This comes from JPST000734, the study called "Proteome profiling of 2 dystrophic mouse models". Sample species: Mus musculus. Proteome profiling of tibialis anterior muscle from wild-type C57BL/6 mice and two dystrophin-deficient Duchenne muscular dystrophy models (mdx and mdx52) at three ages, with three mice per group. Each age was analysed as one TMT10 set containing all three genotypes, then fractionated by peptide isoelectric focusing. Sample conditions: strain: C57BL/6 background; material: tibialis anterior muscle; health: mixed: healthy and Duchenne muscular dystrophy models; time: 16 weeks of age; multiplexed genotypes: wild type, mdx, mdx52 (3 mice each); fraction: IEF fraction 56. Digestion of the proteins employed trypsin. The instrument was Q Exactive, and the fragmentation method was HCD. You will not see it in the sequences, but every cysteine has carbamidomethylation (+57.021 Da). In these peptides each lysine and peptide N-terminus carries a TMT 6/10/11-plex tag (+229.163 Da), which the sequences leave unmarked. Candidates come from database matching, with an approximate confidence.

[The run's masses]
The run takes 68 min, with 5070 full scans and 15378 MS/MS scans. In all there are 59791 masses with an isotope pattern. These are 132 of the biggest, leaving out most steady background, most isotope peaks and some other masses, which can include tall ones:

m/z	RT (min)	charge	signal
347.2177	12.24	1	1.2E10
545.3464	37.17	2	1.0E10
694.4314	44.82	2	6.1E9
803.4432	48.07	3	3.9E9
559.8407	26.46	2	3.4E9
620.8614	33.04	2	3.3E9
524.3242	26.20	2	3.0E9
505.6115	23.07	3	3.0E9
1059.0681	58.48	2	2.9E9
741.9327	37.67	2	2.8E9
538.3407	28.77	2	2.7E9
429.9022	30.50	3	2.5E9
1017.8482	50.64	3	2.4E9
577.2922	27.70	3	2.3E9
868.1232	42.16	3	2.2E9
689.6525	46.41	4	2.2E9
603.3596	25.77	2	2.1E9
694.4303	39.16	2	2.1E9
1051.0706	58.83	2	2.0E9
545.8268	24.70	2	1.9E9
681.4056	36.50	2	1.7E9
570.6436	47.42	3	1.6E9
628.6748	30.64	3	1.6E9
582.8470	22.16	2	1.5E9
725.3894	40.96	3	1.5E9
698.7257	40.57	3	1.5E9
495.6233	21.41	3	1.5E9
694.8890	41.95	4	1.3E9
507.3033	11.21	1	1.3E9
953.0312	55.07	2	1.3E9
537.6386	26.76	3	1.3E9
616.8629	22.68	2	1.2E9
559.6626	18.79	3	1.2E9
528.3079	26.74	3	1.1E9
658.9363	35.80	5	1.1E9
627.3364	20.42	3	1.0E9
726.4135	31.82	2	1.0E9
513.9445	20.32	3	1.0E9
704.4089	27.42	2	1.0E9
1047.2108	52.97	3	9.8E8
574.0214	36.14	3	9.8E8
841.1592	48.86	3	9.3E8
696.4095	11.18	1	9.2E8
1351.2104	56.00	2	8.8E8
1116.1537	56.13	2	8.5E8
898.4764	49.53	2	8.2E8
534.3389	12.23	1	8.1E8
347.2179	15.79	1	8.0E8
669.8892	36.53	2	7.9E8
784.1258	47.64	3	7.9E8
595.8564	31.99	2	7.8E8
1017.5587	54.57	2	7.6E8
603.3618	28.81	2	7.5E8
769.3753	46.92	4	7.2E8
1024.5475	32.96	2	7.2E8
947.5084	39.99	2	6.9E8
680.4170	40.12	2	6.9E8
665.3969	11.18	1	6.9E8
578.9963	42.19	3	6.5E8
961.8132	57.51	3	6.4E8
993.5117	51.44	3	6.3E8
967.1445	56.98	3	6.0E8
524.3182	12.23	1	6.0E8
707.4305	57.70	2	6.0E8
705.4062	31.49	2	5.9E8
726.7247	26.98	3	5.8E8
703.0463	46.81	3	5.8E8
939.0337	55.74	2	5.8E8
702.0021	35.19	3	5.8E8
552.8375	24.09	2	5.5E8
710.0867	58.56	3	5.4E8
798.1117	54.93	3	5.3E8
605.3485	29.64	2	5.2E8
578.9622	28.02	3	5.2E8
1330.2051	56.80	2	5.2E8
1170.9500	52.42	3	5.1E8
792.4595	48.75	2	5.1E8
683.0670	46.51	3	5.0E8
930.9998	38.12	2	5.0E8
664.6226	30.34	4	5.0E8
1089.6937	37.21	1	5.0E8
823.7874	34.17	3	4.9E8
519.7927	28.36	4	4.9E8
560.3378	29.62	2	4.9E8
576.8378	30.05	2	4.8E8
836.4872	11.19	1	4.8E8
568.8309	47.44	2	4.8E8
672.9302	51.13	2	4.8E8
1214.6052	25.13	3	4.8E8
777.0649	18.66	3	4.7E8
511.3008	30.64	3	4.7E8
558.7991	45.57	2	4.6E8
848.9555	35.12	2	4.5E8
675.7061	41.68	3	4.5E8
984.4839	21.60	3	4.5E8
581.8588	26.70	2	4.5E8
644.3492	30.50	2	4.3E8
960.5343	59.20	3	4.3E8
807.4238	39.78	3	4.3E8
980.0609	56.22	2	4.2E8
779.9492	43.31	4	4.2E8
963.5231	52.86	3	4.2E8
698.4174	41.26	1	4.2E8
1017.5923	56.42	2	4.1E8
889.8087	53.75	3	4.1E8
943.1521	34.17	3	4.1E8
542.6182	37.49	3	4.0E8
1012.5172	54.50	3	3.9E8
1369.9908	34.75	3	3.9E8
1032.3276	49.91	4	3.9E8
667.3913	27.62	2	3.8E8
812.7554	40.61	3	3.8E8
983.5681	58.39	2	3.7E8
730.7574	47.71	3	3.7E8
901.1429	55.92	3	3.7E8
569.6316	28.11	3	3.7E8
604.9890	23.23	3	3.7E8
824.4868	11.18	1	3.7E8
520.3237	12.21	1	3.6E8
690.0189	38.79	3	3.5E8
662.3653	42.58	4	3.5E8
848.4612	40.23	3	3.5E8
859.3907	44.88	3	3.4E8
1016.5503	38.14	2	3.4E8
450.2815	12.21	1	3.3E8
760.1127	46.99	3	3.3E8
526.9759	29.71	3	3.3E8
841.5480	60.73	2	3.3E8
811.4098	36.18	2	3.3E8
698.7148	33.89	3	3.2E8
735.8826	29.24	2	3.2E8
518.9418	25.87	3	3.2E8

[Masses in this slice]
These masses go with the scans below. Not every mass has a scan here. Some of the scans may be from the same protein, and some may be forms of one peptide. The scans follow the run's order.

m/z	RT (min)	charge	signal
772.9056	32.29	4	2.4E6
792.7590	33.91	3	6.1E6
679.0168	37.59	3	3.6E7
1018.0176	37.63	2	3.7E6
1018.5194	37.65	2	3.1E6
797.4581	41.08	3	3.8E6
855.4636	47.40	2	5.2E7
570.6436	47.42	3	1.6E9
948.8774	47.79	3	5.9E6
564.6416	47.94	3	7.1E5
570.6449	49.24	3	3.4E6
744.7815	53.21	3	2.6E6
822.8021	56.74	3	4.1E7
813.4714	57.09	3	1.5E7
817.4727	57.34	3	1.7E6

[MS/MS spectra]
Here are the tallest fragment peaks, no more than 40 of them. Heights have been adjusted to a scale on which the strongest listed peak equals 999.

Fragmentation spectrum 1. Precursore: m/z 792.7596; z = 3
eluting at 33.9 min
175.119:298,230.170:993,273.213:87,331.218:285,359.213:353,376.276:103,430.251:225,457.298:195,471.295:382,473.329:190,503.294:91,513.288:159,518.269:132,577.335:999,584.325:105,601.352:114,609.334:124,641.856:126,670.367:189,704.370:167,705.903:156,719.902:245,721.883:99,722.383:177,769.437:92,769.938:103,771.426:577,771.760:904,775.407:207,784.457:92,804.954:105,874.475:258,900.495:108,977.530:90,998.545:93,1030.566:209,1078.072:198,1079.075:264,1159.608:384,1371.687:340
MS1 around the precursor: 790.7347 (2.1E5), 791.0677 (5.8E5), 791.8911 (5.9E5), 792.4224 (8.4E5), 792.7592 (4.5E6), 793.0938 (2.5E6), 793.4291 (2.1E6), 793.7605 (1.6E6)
Annotation: 175.12 (y1 +R), 518.27 (y6), 704.37 (y8 +SV), 775.41 (y9 +A), 874.48 (y10 +V), 1030.57 (y12 +GV), 1159.61 (y13 +E), 1371.69 (y15 +PD), 900.50 (y17²⁺ +AK), 359.21 (b1 +E), 430.25 (b2 +A), 503.29 (b5²⁺ +M(ox)AK), 609.33 (b7²⁺ +PD), 513.29 (b3-CH4SO), 584.33 (b4-CH4SO), 331.22 (a1), 771.43 (p-CH4SO³⁺), 230.17 (whole tag), 771.76 (p-CH4SO³⁺ isotope)
Putative peptide: EAM(ox)AKPDEGVVASVSGGAAR (0.99)

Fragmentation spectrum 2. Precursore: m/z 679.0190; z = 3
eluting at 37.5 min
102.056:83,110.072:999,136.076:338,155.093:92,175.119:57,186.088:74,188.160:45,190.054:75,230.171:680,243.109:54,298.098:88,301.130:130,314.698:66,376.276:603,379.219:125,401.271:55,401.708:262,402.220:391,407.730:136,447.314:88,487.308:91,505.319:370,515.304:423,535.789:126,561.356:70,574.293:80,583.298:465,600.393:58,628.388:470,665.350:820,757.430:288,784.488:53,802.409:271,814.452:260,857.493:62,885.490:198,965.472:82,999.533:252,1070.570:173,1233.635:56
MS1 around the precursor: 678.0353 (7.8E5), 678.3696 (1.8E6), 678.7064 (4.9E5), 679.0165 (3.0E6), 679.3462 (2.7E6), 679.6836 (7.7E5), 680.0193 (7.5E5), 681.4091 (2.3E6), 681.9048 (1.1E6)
Annotation: 376.28 (y1 +K), 505.32 (y2 +E), 665.35 (y3 +C), 802.41 (y4 +H), 401.71 (y4²⁺), 965.47 (y5 +Y), 402.22 (b2 +GD), 515.30 (b3 +L), 628.39 (b4 +L), 757.43 (b5 +E), 814.45 (b6 +G), 885.49 (b7 +A), 999.53 (b8 +N), 1070.57 (b9 +A), 1233.64 (b10 +Y), 487.31 (a3), 600.39 (a4), 857.49 (a7), 186.09 (internal AN), 243.11 (internal GAN), 298.10 (internal HC), 301.13 (internal YH), 102.06 (immonium E), 110.07 (immonium H), 136.08 (immonium Y), 230.17 (whole tag)
Putative peptide: GDLLEGANAYHCEK (0.99)

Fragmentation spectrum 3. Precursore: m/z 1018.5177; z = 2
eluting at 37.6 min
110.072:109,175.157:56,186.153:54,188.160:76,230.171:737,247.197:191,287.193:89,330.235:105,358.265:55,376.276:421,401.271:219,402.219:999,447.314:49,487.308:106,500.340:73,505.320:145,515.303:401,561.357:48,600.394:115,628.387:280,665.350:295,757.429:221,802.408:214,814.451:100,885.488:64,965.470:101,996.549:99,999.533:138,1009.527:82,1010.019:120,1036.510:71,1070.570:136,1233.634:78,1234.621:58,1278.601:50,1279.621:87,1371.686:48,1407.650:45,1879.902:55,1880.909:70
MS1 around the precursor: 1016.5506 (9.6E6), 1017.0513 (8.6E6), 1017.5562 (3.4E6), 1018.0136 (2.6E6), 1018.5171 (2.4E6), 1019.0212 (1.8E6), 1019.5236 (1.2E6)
Annotation: 376.28 (y1 +K), 505.32 (y2 +E), 665.35 (y3 +C), 802.41 (y4 +H), 965.47 (y5 +Y), 1036.51 (y6 +A), 1278.60 (y9 +GAN), 1407.65 (y10 +E), 287.19 (b1 +G), 402.22 (b2 +D), 515.30 (b3 +L), 628.39 (b4 +L), 757.43 (b5 +E), 814.45 (b6 +G), 885.49 (b7 +A), 999.53 (b8 +N), 1070.57 (b9 +A), 1233.63 (b10 +Y), 358.27 (y1-H2O), 487.31 (a3), 600.39 (a4), 110.07 (immonium H), 230.17 (whole tag)
Putative peptide: GDLLEGANAYHCEK at M+1 (0.90)

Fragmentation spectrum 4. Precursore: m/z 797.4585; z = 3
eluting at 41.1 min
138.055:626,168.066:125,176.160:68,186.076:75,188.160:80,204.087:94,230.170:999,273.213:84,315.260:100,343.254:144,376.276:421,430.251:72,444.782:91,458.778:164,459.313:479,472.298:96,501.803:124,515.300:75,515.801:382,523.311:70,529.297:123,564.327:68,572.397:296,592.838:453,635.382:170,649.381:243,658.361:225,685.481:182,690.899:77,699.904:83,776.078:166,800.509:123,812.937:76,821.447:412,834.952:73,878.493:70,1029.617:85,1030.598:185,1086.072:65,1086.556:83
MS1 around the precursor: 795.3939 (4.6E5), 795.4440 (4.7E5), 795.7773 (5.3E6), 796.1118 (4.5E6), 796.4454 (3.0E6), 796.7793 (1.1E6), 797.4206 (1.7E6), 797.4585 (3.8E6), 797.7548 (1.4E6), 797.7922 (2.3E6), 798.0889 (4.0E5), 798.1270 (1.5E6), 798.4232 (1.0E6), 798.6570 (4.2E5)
Annotation: 376.28 (y1 +K), 523.31 (y2 +M(ox)), 430.25 (b2 +AE), 458.78 (b4²⁺ +KE), 1030.60 (b5 +N), 515.80 (b5²⁺), 564.33 (b6²⁺ +P), 592.84 (b7²⁺ +G), 649.38 (b8²⁺ +L), 699.90 (b9²⁺ +T), 821.45 (b11²⁺ +QD), 459.31 (y2-CH4SO), 572.40 (y3-CH4SO), 685.48 (y4-CH4SO), 800.51 (y5-CH4SO), 1029.62 (y7-CH4SO), 690.90 (b9-H2O²⁺), 812.94 (b11-NH3²⁺), 273.21 (a1), 230.17 (whole tag)
Putative peptide: AEKENPGLTQDIIM(ox)K (0.99)

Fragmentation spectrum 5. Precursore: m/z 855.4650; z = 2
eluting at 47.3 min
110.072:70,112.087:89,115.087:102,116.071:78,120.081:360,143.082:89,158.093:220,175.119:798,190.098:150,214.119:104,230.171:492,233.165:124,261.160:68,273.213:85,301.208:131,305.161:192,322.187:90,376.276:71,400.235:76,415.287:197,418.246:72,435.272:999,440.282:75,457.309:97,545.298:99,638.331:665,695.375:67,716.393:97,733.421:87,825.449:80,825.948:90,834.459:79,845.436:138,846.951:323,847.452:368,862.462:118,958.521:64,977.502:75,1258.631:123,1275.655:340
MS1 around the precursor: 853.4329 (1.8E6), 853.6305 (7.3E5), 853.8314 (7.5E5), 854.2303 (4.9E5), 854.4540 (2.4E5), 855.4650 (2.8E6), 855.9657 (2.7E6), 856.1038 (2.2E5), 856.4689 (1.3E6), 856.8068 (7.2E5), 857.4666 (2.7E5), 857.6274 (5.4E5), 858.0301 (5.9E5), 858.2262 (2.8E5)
Annotation: 175.12 (y1 +R), 322.19 (y2 +F), 435.27 (y3 +L), 977.50 (y8), 301.21 (b1 +A), 457.31 (b2 +R), 733.42 (b4 +FE), 862.46 (b5 +E), 545.30 (b7²⁺ +LN), 1275.66 (b9 +AD), 638.33 (b9²⁺), 158.09 (y1-NH3), 305.16 (y2-NH3), 418.25 (y3-NH3), 440.28 (b2-NH3), 716.39 (b4-NH3), 845.44 (b5-NH3), 958.52 (b6-NH3), 1258.63 (b9-NH3), 273.21 (a1), 846.95 (p-NH3²⁺), 233.17 (internal LF-CO), 261.16 (internal LF), 112.09 (immonium R-NH3), 120.08 (immonium F), 230.17 (whole tag), 847.45 (p-NH3²⁺ isotope)
Putative peptide: ARFEELNADLFR (0.99)

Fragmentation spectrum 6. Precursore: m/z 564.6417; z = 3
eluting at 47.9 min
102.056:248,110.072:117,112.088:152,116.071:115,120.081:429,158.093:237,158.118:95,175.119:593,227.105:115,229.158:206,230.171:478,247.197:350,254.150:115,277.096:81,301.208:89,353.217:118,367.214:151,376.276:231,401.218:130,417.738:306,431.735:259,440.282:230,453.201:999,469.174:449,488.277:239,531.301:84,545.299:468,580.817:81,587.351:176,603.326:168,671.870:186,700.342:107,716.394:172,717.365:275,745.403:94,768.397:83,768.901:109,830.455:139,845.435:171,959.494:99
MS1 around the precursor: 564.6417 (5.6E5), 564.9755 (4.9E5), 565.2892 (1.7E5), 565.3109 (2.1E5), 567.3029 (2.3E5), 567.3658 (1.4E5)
Relative to scan 5, this peptide measures about 18.01 Da lighter. Shared peaks include that scan's b1, b7²⁺ and y1. Moved by the same mass: that scan's y8 to 959.49.
Annotation: 175.12 (y1 +R), 603.33 (y5), 717.37 (y6 +N), 830.46 (y7 +L), 959.49 (y8 +E), 301.21 (b1 +A), 229.16 (b2²⁺ +R), 367.21 (b4²⁺ +FE), 431.74 (b5²⁺ +E), 488.28 (b6²⁺ +L), 545.30 (b7²⁺ +N), 580.82 (b8²⁺ +A), 158.09 (y1-NH3), 700.34 (y6-NH3), 440.28 (b2-NH3), 587.35 (b3-NH3), 716.39 (b4-NH3), 845.44 (b5-NH3), 102.06 (immonium E), 112.09 (immonium R-NH3), 120.08 (immonium F), 230.17 (whole tag)
Putative peptide: ARFEELNAD(-h2o)LFR (0.85)

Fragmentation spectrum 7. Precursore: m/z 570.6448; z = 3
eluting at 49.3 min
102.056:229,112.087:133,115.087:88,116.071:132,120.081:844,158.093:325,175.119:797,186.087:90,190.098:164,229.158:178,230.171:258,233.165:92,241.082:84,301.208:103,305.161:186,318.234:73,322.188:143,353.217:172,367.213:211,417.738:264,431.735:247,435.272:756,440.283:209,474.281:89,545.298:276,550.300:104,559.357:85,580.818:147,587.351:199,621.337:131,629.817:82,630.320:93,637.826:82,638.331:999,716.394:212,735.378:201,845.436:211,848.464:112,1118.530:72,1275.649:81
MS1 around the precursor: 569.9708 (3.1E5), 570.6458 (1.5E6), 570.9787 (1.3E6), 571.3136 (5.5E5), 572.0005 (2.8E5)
The same neutral mass as scan 5, in a different charge state, but 2 min later. Shared peaks include scan 5's b1, b7²⁺, b9, b9²⁺, y1, y2 and y3.
Annotation: 175.12 (y1 +R), 322.19 (y2 +F), 435.27 (y3 +L), 550.30 (y4 +D), 621.34 (y5 +A), 735.38 (y6 +N), 848.46 (y7 +L), 301.21 (b1 +A), 229.16 (b2²⁺ +R), 367.21 (b4²⁺ +FE), 431.74 (b5²⁺ +E), 545.30 (b7²⁺ +LN), 580.82 (b8²⁺ +A), 1275.65 (b9 +D), 638.33 (b9²⁺), 158.09 (y1-NH3), 305.16 (y2-NH3), 440.28 (b2-NH3), 587.35 (b3-NH3), 716.39 (b4-NH3), 845.44 (b5-NH3), 629.82 (b9-NH3²⁺), 186.09 (internal NA), 102.06 (immonium E), 112.09 (immonium R-NH3), 120.08 (immonium F), 230.17 (whole tag), 630.32 (b9-NH3²⁺ isotope)
Putative peptide: ARFEELNADLFR (0.99)

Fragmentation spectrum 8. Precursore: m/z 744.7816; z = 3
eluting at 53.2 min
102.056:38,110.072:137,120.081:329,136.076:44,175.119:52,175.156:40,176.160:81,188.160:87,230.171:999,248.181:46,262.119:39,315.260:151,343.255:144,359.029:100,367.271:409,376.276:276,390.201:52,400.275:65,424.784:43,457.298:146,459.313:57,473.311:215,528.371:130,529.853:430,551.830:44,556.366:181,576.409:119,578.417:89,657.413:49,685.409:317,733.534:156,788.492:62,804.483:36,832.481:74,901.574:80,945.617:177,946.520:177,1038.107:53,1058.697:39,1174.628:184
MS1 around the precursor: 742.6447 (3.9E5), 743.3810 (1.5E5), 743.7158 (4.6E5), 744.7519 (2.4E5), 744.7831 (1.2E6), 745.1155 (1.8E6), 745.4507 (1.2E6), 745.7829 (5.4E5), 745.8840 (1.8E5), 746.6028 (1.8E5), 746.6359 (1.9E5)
Annotation: 376.28 (y1 +K), 733.53 (y2 +K), 367.27 (y2²⁺), 424.78 (y3²⁺ +N(deam)), 945.62 (y4 +P), 473.31 (y4²⁺), 1058.70 (y5 +L), 529.85 (y5²⁺), 343.26 (b1 +L), 400.28 (b2 +G), 457.30 (b3 +G), 556.37 (b4 +V), 685.41 (b5 +E), 832.48 (b6 +F), 946.52 (b7 +N), 1174.63 (b9 +ID), 315.26 (a1), 528.37 (a4), 657.41 (a5), 804.48 (a6), 262.12 (internal FN), 102.06 (immonium E), 120.08 (immonium F), 230.17 (whole tag)
Putative peptide: LGGVEFNIDLPN(deam)KK (0.99)

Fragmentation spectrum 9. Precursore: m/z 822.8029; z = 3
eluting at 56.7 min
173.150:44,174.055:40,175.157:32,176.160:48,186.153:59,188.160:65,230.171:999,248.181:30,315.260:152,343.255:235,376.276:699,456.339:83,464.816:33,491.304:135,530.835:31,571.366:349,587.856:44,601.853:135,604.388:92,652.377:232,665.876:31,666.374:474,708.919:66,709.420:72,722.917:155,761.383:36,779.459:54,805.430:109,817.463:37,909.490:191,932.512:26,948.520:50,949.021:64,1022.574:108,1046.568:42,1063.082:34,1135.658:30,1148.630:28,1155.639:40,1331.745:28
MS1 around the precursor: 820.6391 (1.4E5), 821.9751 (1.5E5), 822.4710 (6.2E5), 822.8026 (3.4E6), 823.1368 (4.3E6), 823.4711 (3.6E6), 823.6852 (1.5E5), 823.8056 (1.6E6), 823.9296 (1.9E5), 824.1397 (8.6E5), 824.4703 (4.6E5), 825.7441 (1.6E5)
Annotation: 376.28 (y1 +K), 491.30 (y2 +D), 604.39 (y3 +L), 909.49 (y5 +SW(diox)), 1022.57 (y6 +I), 1135.66 (y7 +I), 948.52 (y11²⁺), 343.26 (b1 +I), 456.34 (b2 +L), 571.37 (b3 +D), 464.82 (b4²⁺ +K), 601.85 (b6²⁺ +CN), 1331.75 (b7 +E), 666.37 (b7²⁺), 722.92 (b8²⁺ +I), 779.46 (b9²⁺ +I), 805.43 (y4-NH3), 761.38 (y10-NH3²⁺), 315.26 (a1), 230.17 (whole tag), 949.02 (y11²⁺ isotope)
Putative peptide: ILDKCNEIISW(diox)LDK (0.90)

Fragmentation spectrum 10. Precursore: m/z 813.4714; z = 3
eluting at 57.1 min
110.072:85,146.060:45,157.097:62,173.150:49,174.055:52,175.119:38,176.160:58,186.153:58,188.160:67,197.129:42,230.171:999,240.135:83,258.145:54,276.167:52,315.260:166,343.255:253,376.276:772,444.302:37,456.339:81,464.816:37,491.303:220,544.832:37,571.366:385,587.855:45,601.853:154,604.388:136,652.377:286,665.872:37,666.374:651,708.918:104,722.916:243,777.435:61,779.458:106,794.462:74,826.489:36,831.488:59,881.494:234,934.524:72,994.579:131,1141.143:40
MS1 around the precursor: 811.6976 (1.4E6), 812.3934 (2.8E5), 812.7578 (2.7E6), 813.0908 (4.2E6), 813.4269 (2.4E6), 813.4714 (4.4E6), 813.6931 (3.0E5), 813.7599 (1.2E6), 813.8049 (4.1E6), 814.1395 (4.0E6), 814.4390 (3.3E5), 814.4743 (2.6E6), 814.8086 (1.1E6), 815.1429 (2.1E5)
Against scan 9, this peptide measures about 27.99 Da lighter. Recurring here: that scan's b4²⁺, b6²⁺, b7²⁺, b8²⁺, b9²⁺, y1, y2 and y3. Moved by the same mass, divided by the ion's charge: that scan's y5 to 881.49, y6 to 994.58, y11²⁺ to 934.52.
Annotation: 376.28 (y1 +K), 491.30 (y2 +D), 604.39 (y3 +L), 794.46 (y4 +W(kyn)), 881.49 (y5 +S), 994.58 (y6 +I), 934.52 (y11²⁺), 343.26 (b1 +I), 456.34 (b2 +L), 571.37 (b3 +D), 464.82 (b4²⁺ +K), 544.83 (b5²⁺ +C), 601.85 (b6²⁺ +N), 666.37 (b7²⁺ +E), 722.92 (b8²⁺ +I), 779.46 (b9²⁺ +I), 777.44 (y4-NH3), 315.26 (a1), 230.17 (whole tag)
Putative peptide: ILDKCNEIISW(kyn)LDK (0.90)

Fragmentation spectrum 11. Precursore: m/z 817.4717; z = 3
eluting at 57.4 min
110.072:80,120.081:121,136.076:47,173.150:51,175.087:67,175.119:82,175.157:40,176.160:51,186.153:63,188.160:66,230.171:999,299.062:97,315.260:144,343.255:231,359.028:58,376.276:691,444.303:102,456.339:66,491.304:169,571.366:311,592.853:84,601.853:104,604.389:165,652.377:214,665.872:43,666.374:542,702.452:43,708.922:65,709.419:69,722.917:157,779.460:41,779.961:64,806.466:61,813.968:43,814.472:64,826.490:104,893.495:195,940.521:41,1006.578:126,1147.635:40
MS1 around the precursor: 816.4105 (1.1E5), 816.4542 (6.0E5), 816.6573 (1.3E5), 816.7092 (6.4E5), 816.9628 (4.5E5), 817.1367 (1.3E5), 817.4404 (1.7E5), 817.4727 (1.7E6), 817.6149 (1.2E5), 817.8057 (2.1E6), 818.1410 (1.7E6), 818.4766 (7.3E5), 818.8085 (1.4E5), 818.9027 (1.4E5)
Relative to scan 10, the neutral mass is about 12.00 Da heavier. The peaks in common include scan 10's b3, b6²⁺, b7²⁺, b8²⁺, b9²⁺, y1, y2 and y3. Moved by the same mass, divided by the ion's charge: that scan's y4 to 806.47, y5 to 893.50, y6 to 1006.58, y11²⁺ to 940.52.
Annotation: 376.28 (y1 +K), 491.30 (y2 +D), 604.39 (y3 +L), 806.47 (y4 +W(ox)), 893.50 (y5 +S), 1006.58 (y6 +I), 940.52 (y11²⁺), 343.26 (b1 +I), 456.34 (b2 +L), 571.37 (b3 +D), 601.85 (b6²⁺ +KCN), 666.37 (b7²⁺ +E), 722.92 (b8²⁺ +I), 779.46 (b9²⁺ +I), 592.85 (b6-H2O²⁺), 813.97 (b10-H2O²⁺), 315.26 (a1), 230.17 (whole tag), 779.96 (b9²⁺ isotope), 814.47 (b10-H2O²⁺ isotope)
Putative peptide: ILDKCNEIISW(ox)LDK (0.90)

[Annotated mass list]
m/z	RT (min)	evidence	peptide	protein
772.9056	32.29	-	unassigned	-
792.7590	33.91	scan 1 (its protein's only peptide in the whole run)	EAM(ox)AKPDEGVVASVSGGAAR	Bltp3a (rests on one peptide)
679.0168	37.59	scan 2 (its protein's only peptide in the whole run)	GDLLEGANAYHCEK	Usp9x (or a close relative) (rests on one peptide)
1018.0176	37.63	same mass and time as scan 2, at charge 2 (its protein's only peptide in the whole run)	GDLLEGANAYHCEK	Usp9x (or a close relative) (rests on one peptide)
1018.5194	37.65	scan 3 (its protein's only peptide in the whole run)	GDLLEGANAYHCEK at M+1	Usp9x (or a close relative) (rests on one peptide)
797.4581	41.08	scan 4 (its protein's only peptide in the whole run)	AEKENPGLTQDIIM(ox)K	Pdcd10 (rests on one peptide)
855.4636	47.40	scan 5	ARFEELNADLFR	Hspa8 (or a close relative)
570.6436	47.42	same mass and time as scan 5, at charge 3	ARFEELNADLFR	Hspa8 (or a close relative)
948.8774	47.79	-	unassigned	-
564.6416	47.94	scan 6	ARFEELNAD(-h2o)LFR	Hspa8 (or a close relative)
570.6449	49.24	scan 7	ARFEELNADLFR	Hspa8 (or a close relative)
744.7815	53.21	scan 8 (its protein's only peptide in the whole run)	LGGVEFNIDLPN(deam)KK	Atox1 (rests on one peptide)
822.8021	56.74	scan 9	ILDKCNEIISW(diox)LDK	Hspa8
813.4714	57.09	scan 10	ILDKCNEIISW(kyn)LDK	Hspa8
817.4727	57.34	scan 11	ILDKCNEIISW(ox)LDK	Hspa8

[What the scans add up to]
- Scans 5, 6, 7, 9, 10 and 11: 2 peptides of Heat shock cognate 71 kDa protein (Hspa8, P63017). These scans cover residues 300-311 and 570-583 of its 646 residues. 1 of the peptides could also come from a close relative.